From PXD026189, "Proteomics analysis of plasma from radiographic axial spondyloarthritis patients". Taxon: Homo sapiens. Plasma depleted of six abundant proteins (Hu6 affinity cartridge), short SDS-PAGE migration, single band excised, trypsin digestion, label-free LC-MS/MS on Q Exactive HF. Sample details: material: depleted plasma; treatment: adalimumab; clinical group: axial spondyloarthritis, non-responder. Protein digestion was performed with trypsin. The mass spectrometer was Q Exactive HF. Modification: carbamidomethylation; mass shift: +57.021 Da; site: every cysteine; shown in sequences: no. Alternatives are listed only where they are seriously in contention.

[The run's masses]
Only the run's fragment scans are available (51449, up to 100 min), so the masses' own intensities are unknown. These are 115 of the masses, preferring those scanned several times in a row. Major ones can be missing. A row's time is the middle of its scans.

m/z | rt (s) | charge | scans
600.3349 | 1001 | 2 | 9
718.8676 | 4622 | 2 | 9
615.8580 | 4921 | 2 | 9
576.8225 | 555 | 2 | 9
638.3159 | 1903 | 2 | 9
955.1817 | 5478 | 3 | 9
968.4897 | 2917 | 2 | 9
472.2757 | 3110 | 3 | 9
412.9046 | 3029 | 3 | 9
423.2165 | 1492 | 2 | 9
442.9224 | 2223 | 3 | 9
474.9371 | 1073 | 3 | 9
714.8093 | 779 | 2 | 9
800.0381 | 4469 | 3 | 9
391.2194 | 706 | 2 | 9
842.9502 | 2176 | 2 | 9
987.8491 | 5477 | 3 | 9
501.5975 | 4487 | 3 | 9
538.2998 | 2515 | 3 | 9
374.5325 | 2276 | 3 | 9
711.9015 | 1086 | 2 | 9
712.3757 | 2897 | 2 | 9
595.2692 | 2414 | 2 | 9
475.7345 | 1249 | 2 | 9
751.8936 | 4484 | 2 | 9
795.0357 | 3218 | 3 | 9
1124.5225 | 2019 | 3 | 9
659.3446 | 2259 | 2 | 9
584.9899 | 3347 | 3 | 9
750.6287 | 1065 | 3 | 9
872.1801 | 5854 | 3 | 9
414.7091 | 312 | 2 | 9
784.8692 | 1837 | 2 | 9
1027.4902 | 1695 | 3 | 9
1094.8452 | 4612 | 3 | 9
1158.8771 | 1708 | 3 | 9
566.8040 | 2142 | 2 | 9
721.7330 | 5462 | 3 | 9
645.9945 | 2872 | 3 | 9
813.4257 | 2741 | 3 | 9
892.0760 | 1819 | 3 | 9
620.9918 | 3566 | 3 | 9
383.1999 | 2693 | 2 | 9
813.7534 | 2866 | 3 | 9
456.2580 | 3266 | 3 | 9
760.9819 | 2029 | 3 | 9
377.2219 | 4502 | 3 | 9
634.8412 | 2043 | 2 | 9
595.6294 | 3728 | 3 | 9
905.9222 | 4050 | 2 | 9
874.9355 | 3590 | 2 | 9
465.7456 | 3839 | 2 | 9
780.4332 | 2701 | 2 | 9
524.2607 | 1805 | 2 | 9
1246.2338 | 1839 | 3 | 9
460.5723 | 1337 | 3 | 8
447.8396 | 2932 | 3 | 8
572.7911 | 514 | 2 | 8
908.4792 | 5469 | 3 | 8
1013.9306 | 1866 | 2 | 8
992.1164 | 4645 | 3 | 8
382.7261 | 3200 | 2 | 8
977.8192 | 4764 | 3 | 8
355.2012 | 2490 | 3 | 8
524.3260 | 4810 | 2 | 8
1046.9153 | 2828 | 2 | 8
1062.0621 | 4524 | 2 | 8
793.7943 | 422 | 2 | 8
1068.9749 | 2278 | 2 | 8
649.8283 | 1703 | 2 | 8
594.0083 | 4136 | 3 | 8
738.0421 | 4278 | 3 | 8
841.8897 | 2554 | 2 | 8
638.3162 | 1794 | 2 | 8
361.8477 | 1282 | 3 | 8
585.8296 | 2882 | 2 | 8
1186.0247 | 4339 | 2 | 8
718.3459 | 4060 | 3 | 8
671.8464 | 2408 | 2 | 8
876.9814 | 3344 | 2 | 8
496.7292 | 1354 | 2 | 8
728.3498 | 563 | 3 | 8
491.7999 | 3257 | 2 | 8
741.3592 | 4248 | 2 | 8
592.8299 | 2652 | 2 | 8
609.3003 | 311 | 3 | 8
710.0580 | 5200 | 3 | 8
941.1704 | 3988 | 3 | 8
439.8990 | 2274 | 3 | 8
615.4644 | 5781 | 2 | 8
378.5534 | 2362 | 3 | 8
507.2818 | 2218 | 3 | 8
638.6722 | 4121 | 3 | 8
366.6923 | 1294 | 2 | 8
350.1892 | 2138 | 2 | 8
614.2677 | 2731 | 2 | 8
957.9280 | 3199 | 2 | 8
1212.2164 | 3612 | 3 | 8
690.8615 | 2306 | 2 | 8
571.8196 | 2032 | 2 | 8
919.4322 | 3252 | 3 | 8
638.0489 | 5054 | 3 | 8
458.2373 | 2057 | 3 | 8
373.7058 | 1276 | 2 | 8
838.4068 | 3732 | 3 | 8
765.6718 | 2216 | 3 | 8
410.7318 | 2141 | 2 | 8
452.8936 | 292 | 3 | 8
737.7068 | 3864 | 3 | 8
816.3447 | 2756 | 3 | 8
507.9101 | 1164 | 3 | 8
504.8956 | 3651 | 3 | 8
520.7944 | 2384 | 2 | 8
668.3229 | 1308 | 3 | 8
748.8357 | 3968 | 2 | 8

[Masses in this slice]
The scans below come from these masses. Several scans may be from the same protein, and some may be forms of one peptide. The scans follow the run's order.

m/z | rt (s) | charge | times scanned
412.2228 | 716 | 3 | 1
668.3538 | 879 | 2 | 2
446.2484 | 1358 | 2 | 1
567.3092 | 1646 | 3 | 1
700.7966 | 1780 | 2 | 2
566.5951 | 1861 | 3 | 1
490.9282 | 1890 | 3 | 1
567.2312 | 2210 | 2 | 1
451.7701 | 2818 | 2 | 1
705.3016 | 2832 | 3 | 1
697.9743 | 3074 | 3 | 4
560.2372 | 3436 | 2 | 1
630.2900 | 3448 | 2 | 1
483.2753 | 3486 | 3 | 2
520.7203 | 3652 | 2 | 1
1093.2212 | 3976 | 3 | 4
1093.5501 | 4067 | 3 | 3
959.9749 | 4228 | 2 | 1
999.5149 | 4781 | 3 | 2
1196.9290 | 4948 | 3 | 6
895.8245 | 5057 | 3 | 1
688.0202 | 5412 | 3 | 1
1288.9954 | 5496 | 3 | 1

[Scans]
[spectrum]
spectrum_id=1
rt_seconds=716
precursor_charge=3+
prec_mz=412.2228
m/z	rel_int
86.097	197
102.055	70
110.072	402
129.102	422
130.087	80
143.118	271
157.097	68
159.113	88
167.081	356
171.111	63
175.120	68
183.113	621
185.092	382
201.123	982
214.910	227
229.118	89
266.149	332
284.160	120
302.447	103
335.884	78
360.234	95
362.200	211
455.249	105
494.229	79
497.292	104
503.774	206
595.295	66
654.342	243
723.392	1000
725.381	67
Best candidate: EVPSVPEHGRK (almost certain)
Fragment assignments:
- 723.392: y6
- 201.123: a2
- 129.102: y1-H2O
- 110.072: immonium H
- 185.092: internal PS
- 167.081: internal PS-H2O
- 266.149: internal VPS-H2O
- 362.200: y6^2
- 503.774: y9^2
- 284.160: internal VPS
- 455.249: y8^2
- 497.292: y4
- 360.234: y3
- 229.118: b2
- 130.087: y1-NH3
- 102.055: a1
- 157.097: internal PS-CO

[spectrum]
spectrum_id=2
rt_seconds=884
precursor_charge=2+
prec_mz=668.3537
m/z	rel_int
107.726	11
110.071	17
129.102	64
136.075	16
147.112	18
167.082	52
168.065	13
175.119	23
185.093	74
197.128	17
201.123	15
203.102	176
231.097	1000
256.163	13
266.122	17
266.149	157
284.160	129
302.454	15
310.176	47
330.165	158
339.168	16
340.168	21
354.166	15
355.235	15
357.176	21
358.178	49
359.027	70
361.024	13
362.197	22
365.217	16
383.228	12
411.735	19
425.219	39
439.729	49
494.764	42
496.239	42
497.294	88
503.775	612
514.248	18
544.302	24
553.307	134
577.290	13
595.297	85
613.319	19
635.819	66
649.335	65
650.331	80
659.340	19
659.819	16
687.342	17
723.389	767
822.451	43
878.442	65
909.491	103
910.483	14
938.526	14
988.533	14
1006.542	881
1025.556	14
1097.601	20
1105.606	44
Compared with scan 1, this peptide measures about 101.05 Da heavier. Shared peaks include scan 1's y4, y6, y6^2 and y9^2. Moved by the same mass: scan 1's b2 to 330.165 (b3 here).
Best candidate: TEVPSVPEHGRK (almost certain)
Fragment assignments:
- 231.097: b2
- 1006.542: y9
- 723.389: y6
- 503.775: y9^2
- 203.102: a2
- 330.165: b3
- 266.149: internal VPS-H2O
- 553.307: y10^2
- 284.160: internal VPS
- 909.491: y8
- 497.294: y4
- 595.297: b11^2
- 185.093: internal PS
- 129.102: y1-H2O
- 167.082: internal PS-H2O
- 1105.606: y10
- 822.451: y7
- 494.764: y9-H2O^2
- 496.239: b5-H2O
- 544.302: y10-H2O^2
- 362.197: y6^2
- 613.319: b6
- 411.735: y7^2
- 659.340: prec-H2O^2
- 147.112: y1
- 514.248: b5
- 197.128: internal VP
- 110.071: immonium H
- 988.533: y9-H2O
- 383.228: internal VPSV

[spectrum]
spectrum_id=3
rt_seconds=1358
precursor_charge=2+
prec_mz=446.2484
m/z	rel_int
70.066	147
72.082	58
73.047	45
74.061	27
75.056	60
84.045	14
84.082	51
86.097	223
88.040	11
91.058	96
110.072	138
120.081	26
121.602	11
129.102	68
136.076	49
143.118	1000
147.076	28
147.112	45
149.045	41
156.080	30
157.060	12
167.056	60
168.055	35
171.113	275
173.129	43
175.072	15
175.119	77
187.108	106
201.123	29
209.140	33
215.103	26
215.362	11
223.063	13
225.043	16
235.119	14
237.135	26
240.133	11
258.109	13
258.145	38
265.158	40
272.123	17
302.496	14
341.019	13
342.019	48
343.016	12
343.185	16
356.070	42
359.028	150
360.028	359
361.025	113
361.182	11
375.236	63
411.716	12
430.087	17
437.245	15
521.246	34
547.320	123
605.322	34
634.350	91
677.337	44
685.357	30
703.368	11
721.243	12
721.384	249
Best candidate: GISSTASLR (almost certain)
Fragment assignments:
- 143.118: a2
- 171.113: b2
- 721.384: y7
- 86.097: immonium L/I
- 547.320: y5
- 634.350: y6
- 175.119: y1
- 375.236: y3
- 173.129: internal IS-CO
- 265.158: y5-H2O^2
- 258.145: b3
- 201.123: internal IS
- 147.076: internal SS-CO
- 74.061: immonium T
- 437.245: prec-H2O^2
- 175.072: internal SS
- 157.060: internal SS-H2O
- 703.368: y7-H2O
- 240.133: b3-H2O

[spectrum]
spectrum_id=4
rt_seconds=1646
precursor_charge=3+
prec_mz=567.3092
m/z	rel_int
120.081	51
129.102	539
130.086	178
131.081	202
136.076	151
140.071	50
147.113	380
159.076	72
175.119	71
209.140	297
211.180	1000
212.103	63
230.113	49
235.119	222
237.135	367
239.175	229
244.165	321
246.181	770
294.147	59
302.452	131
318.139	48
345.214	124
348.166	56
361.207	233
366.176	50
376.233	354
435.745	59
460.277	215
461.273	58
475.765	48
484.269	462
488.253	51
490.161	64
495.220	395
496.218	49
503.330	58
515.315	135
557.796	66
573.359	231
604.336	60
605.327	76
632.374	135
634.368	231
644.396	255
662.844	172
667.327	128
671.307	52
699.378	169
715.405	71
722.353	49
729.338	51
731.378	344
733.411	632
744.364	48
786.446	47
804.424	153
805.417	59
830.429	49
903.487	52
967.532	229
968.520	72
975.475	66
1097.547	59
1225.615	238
Best candidate: [Delta:H(2)C(2)]-LVHVEEPHTETVRK (highly likely)
Fragment assignments:
- 211.180: a2
- 733.411: y6
- 129.102: y1-H2O
- 484.269: y8^2
- 495.220: internal HVEE
- 147.113: y1
- 237.135: internal VH
- 376.233: b3
- 731.378: y12^2
- 209.140: internal VH-CO
- 1225.615: y10
- 967.532: y8
- 239.175: b2
- 235.119: internal PH
- 130.086: y1-NH3
- 662.844: y11^2
- 632.374: y5
- 715.405: y6-H2O
- 604.336: b5
- 435.745: y7^2
- 503.330: y4
- 348.166: internal HVE-H2O
- 366.176: internal HVE
- 830.429: b7

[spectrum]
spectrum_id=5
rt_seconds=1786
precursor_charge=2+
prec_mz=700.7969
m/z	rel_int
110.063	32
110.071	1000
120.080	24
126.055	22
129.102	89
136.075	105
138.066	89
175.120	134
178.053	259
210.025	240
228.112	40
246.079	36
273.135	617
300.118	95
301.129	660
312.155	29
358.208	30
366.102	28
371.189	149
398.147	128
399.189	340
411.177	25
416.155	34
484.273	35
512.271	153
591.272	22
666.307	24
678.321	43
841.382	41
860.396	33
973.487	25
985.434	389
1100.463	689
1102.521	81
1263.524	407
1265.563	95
Best candidate: HYDGSYS[Dehydrated]TFGER (less likely) / HYDGSYSTFGE[Dehydrated]R (less likely) / HYDGSYST[Dehydrated]FGER (less likely)
The peaks do not settle the modification site.
Fragment assignments, taking the likeliest candidate:
- 110.071: immonium H
- 1100.463: y10
- 301.129: b2
- 273.135: a2
- 1263.524: y11
- 985.434: y9
- 175.120: y1
- 398.147: b3-H2O
- 136.075: immonium Y
- 678.321: y6
- 841.382: y7
- 416.155: b3
- 120.080: immonium F

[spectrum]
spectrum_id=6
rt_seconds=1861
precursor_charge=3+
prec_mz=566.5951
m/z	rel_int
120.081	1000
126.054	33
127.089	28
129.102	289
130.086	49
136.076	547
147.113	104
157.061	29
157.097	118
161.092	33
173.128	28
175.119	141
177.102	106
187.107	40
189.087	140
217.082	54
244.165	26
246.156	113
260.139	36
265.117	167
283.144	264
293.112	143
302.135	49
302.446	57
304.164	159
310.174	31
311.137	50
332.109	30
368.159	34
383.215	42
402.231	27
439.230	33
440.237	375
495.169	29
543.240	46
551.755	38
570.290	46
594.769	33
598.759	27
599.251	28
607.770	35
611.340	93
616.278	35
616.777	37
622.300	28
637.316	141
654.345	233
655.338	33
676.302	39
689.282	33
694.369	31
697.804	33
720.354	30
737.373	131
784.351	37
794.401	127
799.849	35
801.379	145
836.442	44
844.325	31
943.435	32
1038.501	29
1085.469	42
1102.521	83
Best candidate: VGFYESDVM[Oxidation]GR[Deamidated]GHAR (highly likely)
Fragment assignments:
- 120.081: immonium F
- 136.076: immonium Y
- 440.237: y4
- 129.102: a2
- 283.144: internal FY-CO
- 654.345: y6
- 265.117: internal YE-CO
- 304.164: b3
- 801.379: y7
- 293.112: internal YE
- 637.316: y6-NH3
- 175.119: y1
- 189.087: internal ES-CO
- 157.097: b2
- 246.156: y2
- 217.082: internal ES
- 311.137: internal FY
- 302.135: internal SDV
- 543.240: y10-NH3^2
- 836.442: y8-CH4SO
- 383.215: y3
- 1085.469: y10-NH3
- 551.755: y10^2
- 616.777: y11^2+i
- 784.351: y7-NH3
- 616.278: y11^2
- 607.770: y11-NH3^2
- 799.849: y14^2
- 368.159: internal GFY
- 697.804: y12^2
- 332.109: internal ESD
- 495.169: internal YESD
- 1038.501: y10-CH4SO

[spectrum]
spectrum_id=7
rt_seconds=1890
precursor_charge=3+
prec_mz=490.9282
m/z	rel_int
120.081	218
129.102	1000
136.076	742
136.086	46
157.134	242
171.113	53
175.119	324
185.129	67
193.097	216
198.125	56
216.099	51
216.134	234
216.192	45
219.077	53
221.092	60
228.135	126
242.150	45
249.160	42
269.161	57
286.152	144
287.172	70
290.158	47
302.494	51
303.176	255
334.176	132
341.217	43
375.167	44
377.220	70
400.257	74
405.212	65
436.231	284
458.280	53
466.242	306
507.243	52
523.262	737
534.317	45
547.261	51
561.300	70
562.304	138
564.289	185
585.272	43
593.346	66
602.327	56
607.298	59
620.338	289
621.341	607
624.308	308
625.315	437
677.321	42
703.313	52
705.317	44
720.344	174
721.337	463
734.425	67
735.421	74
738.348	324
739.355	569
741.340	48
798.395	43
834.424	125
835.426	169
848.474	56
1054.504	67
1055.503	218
Best candidate: SKAIGYLNTGYQR (almost certain)
Fragment assignments:
- 136.076: immonium Y
- 523.262: y4
- 175.119: y1
- 738.348: y6
- 624.308: y5
- 466.242: y3
- 620.338: b6
- 303.176: y2
- 157.134: internal AI-CO
- 216.134: b2
- 193.097: internal GY-CO
- 720.344: y6-H2O
- 286.152: y2-NH3
- 334.176: internal IGY
- 228.135: internal LN
- 400.257: b4
- 287.172: b3
- 185.129: internal AI
- 1054.504: y9-NH3
- 405.212: internal AIGY
- 221.092: internal GY
- 269.161: b3-H2O
- 198.125: b2-H2O
- 602.327: b6-H2O
- 171.113: internal IG
- 216.099: internal NT
- 242.150: internal AIG

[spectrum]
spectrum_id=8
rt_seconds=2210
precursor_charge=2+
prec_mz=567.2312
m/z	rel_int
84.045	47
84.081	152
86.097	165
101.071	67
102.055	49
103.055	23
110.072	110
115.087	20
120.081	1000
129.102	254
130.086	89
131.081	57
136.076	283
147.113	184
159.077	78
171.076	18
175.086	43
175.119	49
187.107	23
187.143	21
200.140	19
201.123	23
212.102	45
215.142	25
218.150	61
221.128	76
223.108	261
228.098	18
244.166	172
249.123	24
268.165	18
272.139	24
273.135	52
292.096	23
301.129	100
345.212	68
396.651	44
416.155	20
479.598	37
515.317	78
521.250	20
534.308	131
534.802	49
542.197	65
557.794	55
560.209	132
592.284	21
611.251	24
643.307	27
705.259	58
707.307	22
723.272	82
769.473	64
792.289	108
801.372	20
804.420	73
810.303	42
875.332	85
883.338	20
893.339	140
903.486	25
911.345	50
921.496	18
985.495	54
Best candidate: HYDGSYSTFG (almost certain)
Fragment assignments:
- 120.081: immonium F
- 136.076: immonium Y
- 223.108: y2
- 893.339: b8-H2O
- 560.209: b5
- 110.072: immonium H
- 792.289: b7-H2O
- 301.129: b2
- 723.272: b6
- 221.128: internal TF-CO
- 542.197: b5-H2O
- 705.259: b6-H2O
- 273.135: a2
- 911.345: b8
- 396.651: b7-H2O^2
- 810.303: b7
- 249.123: internal TF
- 416.155: b3

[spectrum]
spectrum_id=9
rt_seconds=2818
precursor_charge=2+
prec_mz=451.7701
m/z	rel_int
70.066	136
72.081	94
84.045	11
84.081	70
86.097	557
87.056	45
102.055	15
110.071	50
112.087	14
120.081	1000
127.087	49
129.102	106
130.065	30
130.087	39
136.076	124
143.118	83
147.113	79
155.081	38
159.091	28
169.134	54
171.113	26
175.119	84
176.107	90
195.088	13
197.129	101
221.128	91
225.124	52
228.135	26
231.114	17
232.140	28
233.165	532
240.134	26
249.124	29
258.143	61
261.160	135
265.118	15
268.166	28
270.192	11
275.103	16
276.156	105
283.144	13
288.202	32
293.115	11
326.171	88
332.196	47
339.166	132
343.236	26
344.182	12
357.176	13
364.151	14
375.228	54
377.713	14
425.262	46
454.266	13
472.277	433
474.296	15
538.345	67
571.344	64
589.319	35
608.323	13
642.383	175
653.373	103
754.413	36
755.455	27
Best candidate: FLAVPVEK (almost certain)
Fragment assignments:
- 120.081: immonium F
- 86.097: immonium L/I
- 233.165: a2
- 472.277: y4
- 642.383: y6
- 70.066: immonium P
- 261.160: b2
- 129.102: y1-H2O
- 276.156: y2
- 197.129: internal VP
- 72.081: immonium V
- 326.171: internal PVE
- 143.118: internal AV-CO
- 147.113: y1
- 84.081: immonium K-NH3
- 571.344: y5
- 258.143: y2-H2O
- 169.134: internal VP-CO
- 375.228: y3
- 332.196: b3
- 130.087: y1-NH3
- 268.166: internal AVP
- 171.113: internal AV
- 102.055: immonium E
- 454.266: y4-H2O
- 84.045: immonium E-H2O

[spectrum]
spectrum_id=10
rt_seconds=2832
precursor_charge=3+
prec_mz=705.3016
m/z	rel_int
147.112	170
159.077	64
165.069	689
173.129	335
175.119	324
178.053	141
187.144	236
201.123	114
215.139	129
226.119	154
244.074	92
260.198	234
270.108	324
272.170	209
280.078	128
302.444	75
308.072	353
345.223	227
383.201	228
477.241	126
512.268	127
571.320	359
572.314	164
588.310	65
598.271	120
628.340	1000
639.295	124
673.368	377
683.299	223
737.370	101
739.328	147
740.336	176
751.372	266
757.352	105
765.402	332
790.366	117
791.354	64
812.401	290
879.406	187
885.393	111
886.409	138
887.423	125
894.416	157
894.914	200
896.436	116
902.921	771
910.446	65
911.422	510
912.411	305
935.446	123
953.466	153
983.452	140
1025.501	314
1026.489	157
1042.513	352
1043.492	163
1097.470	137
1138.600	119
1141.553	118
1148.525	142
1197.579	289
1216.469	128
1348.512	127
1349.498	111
Best candidate: M[Oxidation]CPQLQQYEMHGPEGLR, carrying an aluminium ion in place of three protons (+23.958 Da) at an undetermined site (highly likely)
Fragment assignments:
- 628.340: y6
- 571.320: y5
- 308.072: b2
- 765.402: y7
- 175.119: y1
- 383.201: y7^2
- 345.223: y3
- 894.914: y15-H2O^2
- 879.406: y8-NH3
- 280.078: a2
- 896.436: y8
- 1349.498: b10
- 244.074: b2-CH4SO
- 791.354: y13^2

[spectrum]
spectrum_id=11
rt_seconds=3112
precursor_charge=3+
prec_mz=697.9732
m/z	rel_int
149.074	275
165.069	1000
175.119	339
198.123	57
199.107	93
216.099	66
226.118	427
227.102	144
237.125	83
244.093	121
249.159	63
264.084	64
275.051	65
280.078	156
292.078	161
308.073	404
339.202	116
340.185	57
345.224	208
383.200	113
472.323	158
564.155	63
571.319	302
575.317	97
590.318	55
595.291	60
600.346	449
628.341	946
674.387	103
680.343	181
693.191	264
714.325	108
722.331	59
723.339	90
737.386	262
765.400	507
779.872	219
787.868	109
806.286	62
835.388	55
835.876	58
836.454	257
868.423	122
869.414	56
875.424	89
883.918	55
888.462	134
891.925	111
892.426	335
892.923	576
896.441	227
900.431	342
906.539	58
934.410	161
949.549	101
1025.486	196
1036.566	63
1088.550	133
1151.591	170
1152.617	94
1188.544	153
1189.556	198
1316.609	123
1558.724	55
Best candidate: M[Oxidation]CPQLQ[Deamidated]QYEMHGPEGLR picked at isotope +1 (highly likely)
Fragment assignments:
- 628.341: y6
- 892.923: y15^2+i
- 765.400: y7
- 308.073: b2
- 175.119: y1
- 892.426: y15^2
- 571.319: y5
- 896.441: y8
- 779.872: y13^2
- 345.224: y3
- 1189.556: y10+i
- 1025.486: y9
- 280.078: a2
- 1188.544: y10
- 1316.609: y11
- 339.202: internal PQL
- 383.200: y7^2
- 714.325: y12-H2O^2
- 883.918: y15-NH3^2
- 835.388: y14-NH3^2
- 1558.724: y13

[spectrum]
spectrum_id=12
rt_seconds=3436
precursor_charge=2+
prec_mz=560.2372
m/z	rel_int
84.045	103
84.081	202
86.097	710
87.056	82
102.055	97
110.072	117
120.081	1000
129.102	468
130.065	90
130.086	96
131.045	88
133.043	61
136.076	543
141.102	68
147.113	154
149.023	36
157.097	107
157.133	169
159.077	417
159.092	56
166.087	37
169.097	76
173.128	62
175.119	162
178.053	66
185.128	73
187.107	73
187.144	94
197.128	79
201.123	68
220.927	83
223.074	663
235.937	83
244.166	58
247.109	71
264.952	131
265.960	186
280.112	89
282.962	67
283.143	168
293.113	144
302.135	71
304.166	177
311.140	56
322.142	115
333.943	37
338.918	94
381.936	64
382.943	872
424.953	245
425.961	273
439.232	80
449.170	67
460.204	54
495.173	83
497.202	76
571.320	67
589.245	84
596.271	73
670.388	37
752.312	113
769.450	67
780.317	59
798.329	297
Relative to scan 6, this peptide measures about 578.30 Da lighter. Shared peaks include scan 6's b2 and b3. Moved by the same mass: scan 6's y7 to 223.074 (y2 here).
Best candidate: VGFYESDVM[Oxidation]G (almost certain)
Fragment assignments:
- 120.081: immonium F
- 223.074: y2
- 136.076: immonium Y
- 129.102: a2
- 159.077: y2-CH4SO
- 798.329: b7
- 304.166: b3
- 322.142: y3
- 752.312: y7-CH4SO
- 157.097: b2
- 84.045: immonium E-H2O
- 102.055: immonium E
- 589.245: y6-CH4SO
- 495.173: internal YESD
- 497.202: internal GFYE
- 596.271: b5
- 302.135: internal SDV
- 449.170: internal SDVM[Oxidation]
- 780.317: b7-H2O
- 460.204: y5-CH4SO

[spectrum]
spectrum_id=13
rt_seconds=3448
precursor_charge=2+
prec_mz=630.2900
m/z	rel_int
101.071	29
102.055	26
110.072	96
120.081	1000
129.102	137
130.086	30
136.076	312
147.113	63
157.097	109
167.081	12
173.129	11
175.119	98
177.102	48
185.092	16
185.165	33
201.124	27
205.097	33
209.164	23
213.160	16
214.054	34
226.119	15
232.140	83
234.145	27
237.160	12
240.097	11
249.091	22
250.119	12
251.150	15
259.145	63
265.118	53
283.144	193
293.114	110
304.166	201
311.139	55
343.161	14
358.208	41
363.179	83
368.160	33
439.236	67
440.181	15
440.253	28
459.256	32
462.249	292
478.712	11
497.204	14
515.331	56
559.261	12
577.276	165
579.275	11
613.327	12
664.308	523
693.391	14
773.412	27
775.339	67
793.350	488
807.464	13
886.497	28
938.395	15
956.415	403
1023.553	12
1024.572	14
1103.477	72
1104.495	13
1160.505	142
Compared with scan 12, this peptide measures about 140.11 Da heavier. Shared peaks include that scan's b2 and b3. Moved by the same mass: scan 12's y2 to 363.179 (y3 here), y3 to 462.249 (y4 here).
Best candidate: VGFYESDVMGR (almost certain)
Fragment assignments:
- 120.081: immonium F
- 664.308: y6
- 793.350: y7
- 956.415: y8
- 136.076: immonium Y
- 462.249: y4
- 304.166: b3
- 283.144: internal FY-CO
- 577.276: y5
- 1160.505: y10
- 129.102: a2
- 293.114: internal YE
- 157.097: b2
- 175.119: y1
- 232.140: y2
- 363.179: y3
- 1103.477: y9
- 775.339: y7-H2O
- 311.139: internal FY
- 265.118: internal YE-CO
- 177.102: internal GF-CO
- 368.160: internal GFY
- 205.097: internal GF
- 102.055: immonium E
- 938.395: y8-H2O
- 440.181: internal FYE
- 497.204: internal GFYE
- 559.261: y5-H2O
- 478.712: y8^2

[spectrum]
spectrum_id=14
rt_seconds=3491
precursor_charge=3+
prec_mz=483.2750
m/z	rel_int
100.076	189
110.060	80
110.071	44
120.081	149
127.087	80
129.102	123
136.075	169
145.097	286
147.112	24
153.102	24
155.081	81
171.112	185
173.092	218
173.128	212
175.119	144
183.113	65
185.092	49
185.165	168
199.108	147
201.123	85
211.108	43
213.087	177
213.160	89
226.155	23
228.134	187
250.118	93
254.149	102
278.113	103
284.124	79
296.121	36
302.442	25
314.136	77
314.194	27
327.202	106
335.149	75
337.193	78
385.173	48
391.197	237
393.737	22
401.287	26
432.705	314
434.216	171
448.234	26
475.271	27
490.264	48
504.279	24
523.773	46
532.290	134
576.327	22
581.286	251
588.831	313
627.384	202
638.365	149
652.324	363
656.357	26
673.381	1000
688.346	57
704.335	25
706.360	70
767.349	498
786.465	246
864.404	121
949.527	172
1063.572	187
Best candidate: ATVLNYLPKCIR (almost certain)
Fragment assignments:
- 673.381: y5
- 588.831: y9^2
- 145.097: a2
- 786.465: y6
- 391.197: internal LNY
- 173.092: b2
- 1063.572: y8
- 949.527: y7
- 136.075: immonium Y
- 638.365: y10^2
- 175.119: y1
- 532.290: y8^2
- 327.202: internal VLN
- 254.149: b3-H2O
- 155.081: b2-H2O
- 337.193: y5^2
- 490.264: internal VLNY
- 523.773: y8-NH3^2
- 475.271: y7^2
- 448.234: y3
- 656.357: y5-NH3
- 504.279: internal LNYL
- 393.737: y6^2
- 576.327: y4

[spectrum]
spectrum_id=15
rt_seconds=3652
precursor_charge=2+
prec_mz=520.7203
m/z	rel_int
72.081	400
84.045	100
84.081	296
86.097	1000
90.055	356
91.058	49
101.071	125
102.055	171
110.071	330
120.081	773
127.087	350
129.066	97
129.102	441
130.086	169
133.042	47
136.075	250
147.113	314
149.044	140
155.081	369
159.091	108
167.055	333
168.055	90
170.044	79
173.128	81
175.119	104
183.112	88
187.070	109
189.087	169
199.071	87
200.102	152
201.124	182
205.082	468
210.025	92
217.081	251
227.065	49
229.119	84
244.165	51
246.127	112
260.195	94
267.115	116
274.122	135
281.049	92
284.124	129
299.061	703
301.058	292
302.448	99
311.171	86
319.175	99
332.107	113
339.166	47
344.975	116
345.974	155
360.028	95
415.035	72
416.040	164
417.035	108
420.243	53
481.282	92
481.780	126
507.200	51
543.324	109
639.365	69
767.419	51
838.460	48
Best candidate: AGAFCLSEDA (more likely than not)
Fragment assignments:
- 86.097: immonium L/I
- 120.081: immonium F
- 205.082: y2
- 90.055: y1
- 102.055: immonium E
- 200.102: b3
- 101.071: a2
- 332.107: internal SED
- 187.070: y2-H2O
- 84.045: immonium E-H2O
- 129.066: b2
- 507.200: b5
- 91.058: y1+i
- 133.042: immonium C(cam)

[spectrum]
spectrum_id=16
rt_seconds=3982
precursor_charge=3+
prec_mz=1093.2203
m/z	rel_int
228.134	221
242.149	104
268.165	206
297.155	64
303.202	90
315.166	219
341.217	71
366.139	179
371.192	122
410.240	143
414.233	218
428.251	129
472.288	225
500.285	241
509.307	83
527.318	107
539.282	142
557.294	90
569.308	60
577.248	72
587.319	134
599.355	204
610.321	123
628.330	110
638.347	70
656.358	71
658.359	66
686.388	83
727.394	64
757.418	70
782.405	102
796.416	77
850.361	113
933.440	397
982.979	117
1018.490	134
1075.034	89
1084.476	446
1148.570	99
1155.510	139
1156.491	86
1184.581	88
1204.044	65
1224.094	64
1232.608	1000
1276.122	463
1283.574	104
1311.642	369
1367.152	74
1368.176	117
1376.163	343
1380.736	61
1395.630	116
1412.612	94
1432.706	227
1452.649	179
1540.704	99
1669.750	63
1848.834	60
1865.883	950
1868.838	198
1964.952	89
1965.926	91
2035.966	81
Best candidate: VSVQLEASPAFLAVPVEKEQAPHCICANGR (almost certain)
Fragment assignments:
- 1232.608: y22^2
- 1865.883: y16
- 1276.122: y23^2
- 1084.476: y9
- 933.440: y16^2
- 1311.642: y24^2
- 1376.163: y25^2
- 500.285: internal PAFLA
- 1432.706: y26^2
- 228.134: internal VQ
- 315.166: internal SVQ
- 414.233: b4
- 268.165: b3-H2O
- 599.355: internal PAFLAV
- 1155.510: y10
- 1018.490: y18^2
- 428.251: internal SVQL
- 371.192: internal QLE
- 982.979: y17^2
- 850.361: y7
- 527.318: b5
- 242.149: internal QL
- 1283.574: y11
- 1540.704: y13
- 1148.570: y20^2
- 1412.612: y12
- 1964.952: y17
- 1075.034: y19^2
- 509.307: b5-H2O
- 2035.966: y18
- 796.416: b8-H2O
- 1367.152: y25-H2O^2
- 577.248: y5
- 656.358: b6
- 341.217: internal VQL
- 638.347: b6-H2O
- 297.155: internal QAP
- 727.394: b7
- 1224.094: y22-NH3^2
- 1669.750: y14
- 1848.834: y16-NH3

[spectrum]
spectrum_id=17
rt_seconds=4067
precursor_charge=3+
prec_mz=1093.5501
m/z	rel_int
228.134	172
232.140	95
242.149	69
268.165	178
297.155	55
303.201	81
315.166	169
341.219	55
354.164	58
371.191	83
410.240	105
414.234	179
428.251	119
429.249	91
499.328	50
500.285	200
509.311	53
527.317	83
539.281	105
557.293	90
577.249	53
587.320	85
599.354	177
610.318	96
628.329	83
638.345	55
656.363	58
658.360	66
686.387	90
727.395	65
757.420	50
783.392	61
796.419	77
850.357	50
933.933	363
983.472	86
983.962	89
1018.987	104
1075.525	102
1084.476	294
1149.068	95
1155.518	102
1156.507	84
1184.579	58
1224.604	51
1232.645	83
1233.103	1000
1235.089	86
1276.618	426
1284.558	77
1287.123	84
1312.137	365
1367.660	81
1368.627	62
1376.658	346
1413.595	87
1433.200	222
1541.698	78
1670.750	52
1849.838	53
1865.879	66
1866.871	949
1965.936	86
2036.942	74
Compared with scan 16, the neutral mass is about 0.99 Da heavier. Recurring here: that scan's b4, b5, b6, b7, y5, y7, y9 and y10. Moved by the same mass: scan 16's y11 to 1284.558, y12 to 1413.595, y13 to 1541.698, y14 to 1670.750, y16 to 1866.871.
Best candidate: VSVQLEASPAFLAVPVEKEQ[Deamidated]APHCICANGR (almost certain)
Fragment assignments:
- 1233.103: y22^2
- 1866.871: y16
- 1276.618: y23^2
- 1312.137: y24^2
- 933.933: y16^2
- 1376.658: y25^2
- 1084.476: y9
- 1433.200: y26^2
- 500.285: internal PAFLA
- 414.234: b4
- 268.165: b3-H2O
- 599.354: internal PAFLAV
- 228.134: internal VQ
- 315.166: internal SVQ
- 428.251: internal SVQL
- 1018.987: y18^2
- 1075.525: y19^2
- 1155.518: y10
- 1149.068: y20^2
- 232.140: y2
- 429.249: internal PAFL
- 1413.595: y12
- 1965.936: y17
- 983.472: y17^2
- 371.191: internal QLE
- 527.317: b5
- 1367.660: y25-H2O^2
- 1541.698: y13
- 796.419: b8-H2O
- 1284.558: y11
- 2036.942: y18
- 242.149: internal QL
- 727.395: b7
- 1184.579: y21^2
- 656.363: b6
- 638.345: b6-H2O
- 341.219: internal VQL
- 297.155: internal SVQ-H2O
- 1849.838: y16-NH3
- 509.311: b5-H2O
- 577.249: y5
- 1670.750: y14
- 1224.604: y22-NH3^2
- 850.357: y7

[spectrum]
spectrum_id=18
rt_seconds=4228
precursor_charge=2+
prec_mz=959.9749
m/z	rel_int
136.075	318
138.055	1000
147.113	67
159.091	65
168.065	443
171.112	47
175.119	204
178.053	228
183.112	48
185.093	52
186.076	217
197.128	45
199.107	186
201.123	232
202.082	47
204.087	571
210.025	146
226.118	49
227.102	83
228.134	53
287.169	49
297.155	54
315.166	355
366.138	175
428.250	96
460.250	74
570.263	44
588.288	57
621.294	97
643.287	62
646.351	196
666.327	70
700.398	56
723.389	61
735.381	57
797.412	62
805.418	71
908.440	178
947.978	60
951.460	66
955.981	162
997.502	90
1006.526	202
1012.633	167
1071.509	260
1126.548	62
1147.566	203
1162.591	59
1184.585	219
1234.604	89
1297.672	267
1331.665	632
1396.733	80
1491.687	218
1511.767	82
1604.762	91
Best candidate: NSLLCPSGGEVSEELSLK (highly likely)
Fragment assignments:
- 1331.665: y13
- 315.166: b3
- 1491.687: y14
- 1147.566: y11
- 428.250: b4
- 1604.762: y15
- 1234.604: y12
- 805.418: y7
- 666.327: y13^2
- 147.113: y1
- 951.460: prec-NH3^2
- 588.288: b5
- 700.398: y6-H2O
- 297.155: b3-H2O
- 287.169: a3
- 202.082: b2
- 570.263: b5-H2O

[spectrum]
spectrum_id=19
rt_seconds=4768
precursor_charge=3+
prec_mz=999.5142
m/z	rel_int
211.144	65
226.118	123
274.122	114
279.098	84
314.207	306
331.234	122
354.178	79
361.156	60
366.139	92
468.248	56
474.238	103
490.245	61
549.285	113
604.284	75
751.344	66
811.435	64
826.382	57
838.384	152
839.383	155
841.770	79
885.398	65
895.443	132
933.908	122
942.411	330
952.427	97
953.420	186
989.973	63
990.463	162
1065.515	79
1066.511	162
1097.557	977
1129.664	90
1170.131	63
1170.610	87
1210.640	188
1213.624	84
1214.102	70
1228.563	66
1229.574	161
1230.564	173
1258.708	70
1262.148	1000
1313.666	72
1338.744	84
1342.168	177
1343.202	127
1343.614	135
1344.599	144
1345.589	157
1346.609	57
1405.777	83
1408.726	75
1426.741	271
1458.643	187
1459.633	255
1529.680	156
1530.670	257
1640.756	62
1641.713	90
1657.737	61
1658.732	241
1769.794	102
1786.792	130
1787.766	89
Best candidate: SLLCPSGGEVSEELSLKLPPNVVEESAR (highly likely)
Fragment assignments:
- 1262.148: y24^2
- 1097.557: y10
- 314.207: b3
- 1210.640: y11
- 1342.168: y25^2
- 1345.589: b13
- 549.285: y10^2
- 474.238: b4
- 1338.744: y12
- 1213.624: y23^2

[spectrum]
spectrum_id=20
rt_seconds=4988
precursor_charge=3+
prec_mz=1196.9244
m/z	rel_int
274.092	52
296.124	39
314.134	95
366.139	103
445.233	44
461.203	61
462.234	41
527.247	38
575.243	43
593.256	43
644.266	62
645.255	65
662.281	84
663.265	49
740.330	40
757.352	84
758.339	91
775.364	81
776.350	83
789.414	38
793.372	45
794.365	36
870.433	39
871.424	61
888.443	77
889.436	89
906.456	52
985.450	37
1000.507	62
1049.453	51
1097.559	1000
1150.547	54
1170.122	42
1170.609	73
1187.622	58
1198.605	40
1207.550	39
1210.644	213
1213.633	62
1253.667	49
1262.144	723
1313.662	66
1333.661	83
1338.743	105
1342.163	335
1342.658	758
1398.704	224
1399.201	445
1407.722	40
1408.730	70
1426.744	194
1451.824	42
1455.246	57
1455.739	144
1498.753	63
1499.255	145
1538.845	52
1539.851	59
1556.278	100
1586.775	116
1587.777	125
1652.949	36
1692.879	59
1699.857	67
Against scan 19, the neutral mass is about 592.23 Da heavier. Recurring here: that scan's y10, y11, y12, y23^2, y24^2 and y25^2. Shifted by that mass: scan 19's b3 to 906.456 (b8 here).
Best candidate: ETTFNSLLCPSGGEVSEELSLKLPPNVVEESAR (highly likely)
Fragment assignments:
- 1097.559: y10
- 1342.658: y25^2+i
- 1262.144: y24^2
- 1399.201: y26^2+i
- 1342.163: y25^2
- 1398.704: y26^2
- 1210.644: y11
- 1499.255: y28^2+i
- 1455.739: y27^2+i
- 1338.743: y12
- 314.134: b3-H2O
- 889.436: b8-NH3
- 662.281: b6-H2O
- 776.350: b7-NH3
- 1333.661: y25-NH3^2
- 775.364: b7-H2O
- 888.443: b8-H2O
- 1498.753: y28^2
- 1000.507: y9
- 1213.633: y23^2
- 461.203: b4-H2O
- 1539.851: y14+i
- 1455.246: y27^2
- 1538.845: y14
- 906.456: b8
- 1049.453: b9-NH3
- 663.265: b6-NH3
- 793.372: b7
- 593.256: b5
- 575.243: b5-H2O
- 1170.122: y22^2
- 1451.824: y13
- 462.234: y4
- 527.247: internal PSGGEV
- 789.414: y7

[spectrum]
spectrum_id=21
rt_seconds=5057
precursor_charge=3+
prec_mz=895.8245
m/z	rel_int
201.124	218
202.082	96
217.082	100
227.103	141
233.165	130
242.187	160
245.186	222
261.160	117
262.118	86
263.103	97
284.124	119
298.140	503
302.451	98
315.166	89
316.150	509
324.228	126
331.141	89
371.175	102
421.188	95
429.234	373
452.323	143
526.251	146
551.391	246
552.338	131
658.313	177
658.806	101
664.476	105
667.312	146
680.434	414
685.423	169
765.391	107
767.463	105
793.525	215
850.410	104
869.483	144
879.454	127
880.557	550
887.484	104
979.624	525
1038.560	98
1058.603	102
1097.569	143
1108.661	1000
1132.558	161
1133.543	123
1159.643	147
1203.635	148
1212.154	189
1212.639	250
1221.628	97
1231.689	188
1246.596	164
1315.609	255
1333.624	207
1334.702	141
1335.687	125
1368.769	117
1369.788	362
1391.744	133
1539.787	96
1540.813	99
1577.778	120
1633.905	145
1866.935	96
Best candidate: DTVIKPLLVEPEGLEKETTFNSLL (highly likely)
Fragment assignments:
- 1108.661: b10
- 880.557: b8
- 979.624: b9
- 316.150: b3
- 298.140: b3-H2O
- 429.234: b4
- 1212.639: b22-NH3^2
- 245.186: y2
- 201.124: internal TV
- 242.187: internal IK
- 526.251: internal PEGLE
- 1633.905: b15
- 452.323: internal IKPL
- 227.103: internal EP
- 552.338: internal PLLVE
- 324.228: internal PLL
- 284.124: internal PEG
- 767.463: b7
- 217.082: b2
- 1038.560: b19-NH3^2
- 202.082: internal NS
- 315.166: internal NSL
- 262.118: internal FN

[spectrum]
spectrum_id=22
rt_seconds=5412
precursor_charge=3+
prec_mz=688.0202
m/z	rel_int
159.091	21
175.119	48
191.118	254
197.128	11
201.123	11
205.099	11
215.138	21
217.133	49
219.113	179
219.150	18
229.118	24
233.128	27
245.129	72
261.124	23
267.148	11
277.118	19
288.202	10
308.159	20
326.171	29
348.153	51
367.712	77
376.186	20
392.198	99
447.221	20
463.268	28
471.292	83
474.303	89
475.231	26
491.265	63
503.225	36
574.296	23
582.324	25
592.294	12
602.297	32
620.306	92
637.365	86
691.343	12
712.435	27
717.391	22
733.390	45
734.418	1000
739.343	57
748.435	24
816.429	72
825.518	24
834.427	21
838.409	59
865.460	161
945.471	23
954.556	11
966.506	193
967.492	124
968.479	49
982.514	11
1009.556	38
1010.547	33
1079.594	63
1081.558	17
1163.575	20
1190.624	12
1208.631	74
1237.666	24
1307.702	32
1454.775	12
Best candidate: AFQ[Deamidated]P[Oxidation]FFVELTMPYSVIR (almost certain)
Fragment assignments:
- 734.418: y6
- 191.118: a2
- 966.506: y8
- 219.113: b2
- 865.460: y7
- 474.303: y4
- 637.365: y5
- 367.712: y6^2
- 1208.631: y10
- 1079.594: y9
- 348.153: b3
- 175.119: y1
- 1307.702: y11
- 233.128: internal P[Oxidation]F-CO
- 229.118: internal VE
- 261.124: internal P[Oxidation]F
- 717.391: y6-NH3
- 215.138: internal LT
- 376.186: internal FVE
- 447.221: internal PYSV
- 277.118: internal FQ[Deamidated]
- 1190.624: y10-H2O
- 1454.775: y12
- 201.123: internal VE-CO
- 197.128: internal LT-H2O
- 288.202: y2

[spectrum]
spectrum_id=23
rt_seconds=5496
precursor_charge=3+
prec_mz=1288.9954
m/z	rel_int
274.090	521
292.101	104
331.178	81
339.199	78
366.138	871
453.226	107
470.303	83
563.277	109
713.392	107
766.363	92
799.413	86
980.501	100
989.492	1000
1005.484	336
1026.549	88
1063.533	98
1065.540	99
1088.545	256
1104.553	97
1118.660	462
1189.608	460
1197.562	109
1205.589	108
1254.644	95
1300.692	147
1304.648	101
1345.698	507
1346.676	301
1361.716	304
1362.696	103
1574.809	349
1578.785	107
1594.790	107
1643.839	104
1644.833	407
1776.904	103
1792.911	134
Best candidate: KYFPETWIW[Oxidation]DLVVVNSAGVAEVGVTVPDTITEWK (less likely) / KYFPETW[Oxidation]IWDLVVVNSAGVAEVGVTVPDTITEWK (less likely)
The peaks do not settle the modification site.
Fragment assignments, taking the likeliest candidate:
- 989.492: y8
- 1345.698: y12
- 1189.608: y10
- 1644.833: y15
- 1088.545: y9
- 1792.911: b14
- 563.277: y4
- 1594.790: b12
- 1065.540: b8
- 766.363: b6

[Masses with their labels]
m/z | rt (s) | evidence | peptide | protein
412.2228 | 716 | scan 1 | EVPSVPEHGRK | A2M
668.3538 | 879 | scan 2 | TEVPSVPEHGRK | A2M
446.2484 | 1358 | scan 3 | GISSTASLR | A2M (or a close relative)
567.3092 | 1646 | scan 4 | [Delta:H(2)C(2)]-LVHVEEPHTETVRK | A2M
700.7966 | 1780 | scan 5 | HYDGSYS[Dehydrated]TFGER (site uncertain) | A2M
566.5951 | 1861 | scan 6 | VGFYESDVM[Oxidation]GR[Deamidated]GHAR | A2M
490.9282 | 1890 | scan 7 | SKAIGYLNTGYQR | A2M
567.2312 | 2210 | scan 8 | HYDGSYSTFG | A2M
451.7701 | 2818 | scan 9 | FLAVPVEK | A2M
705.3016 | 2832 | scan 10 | M[Oxidation]CPQLQQYEMHGPEGLR, carrying an aluminium ion in place of three protons (+23.958 Da) at an undetermined site | A2M
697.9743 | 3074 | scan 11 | M[Oxidation]CPQLQ[Deamidated]QYEMHGPEGLR picked at isotope +1 | A2M
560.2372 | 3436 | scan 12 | VGFYESDVM[Oxidation]G | A2M
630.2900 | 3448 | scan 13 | VGFYESDVMGR | A2M
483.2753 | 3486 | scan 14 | ATVLNYLPKCIR | A2M (or a close relative)
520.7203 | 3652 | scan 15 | AGAFCLSEDA (uncertain) | A2M (or a close relative), if the peptide is right
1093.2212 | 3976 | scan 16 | VSVQLEASPAFLAVPVEKEQAPHCICANGR | A2M
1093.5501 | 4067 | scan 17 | VSVQLEASPAFLAVPVEKEQ[Deamidated]APHCICANGR | A2M
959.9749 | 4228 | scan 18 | NSLLCPSGGEVSEELSLK | A2M
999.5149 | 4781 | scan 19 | SLLCPSGGEVSEELSLKLPPNVVEESAR | A2M
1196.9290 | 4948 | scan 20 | ETTFNSLLCPSGGEVSEELSLKLPPNVVEESAR | A2M
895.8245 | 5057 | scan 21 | DTVIKPLLVEPEGLEKETTFNSLL | A2M
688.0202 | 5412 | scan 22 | AFQ[Deamidated]P[Oxidation]FFVELTMPYSVIR | A2M (or a close relative)
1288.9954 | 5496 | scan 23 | KYFPETWIW[Oxidation]DLVVVNSAGVAEVGVTVPDTITEWK (only a guess) | A2M, if the peptide is right

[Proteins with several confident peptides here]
- Scans 1, 2, 3, 4, 5, 6, 7, 8, 9, 10, 11, 12, 13, 14, 16, 17, 18, 19, 20, 21 and 22: 19 peptides of Alpha-2-macroglobulin (A2M, P01023). These scans cover residues 688-733, 779-804, 812-853, 885-945, 1002-1014 and 1020-1031 of its 1474 residues. 3 of the peptides could also come from a close relative. Scans 15 and 23 may belong here too.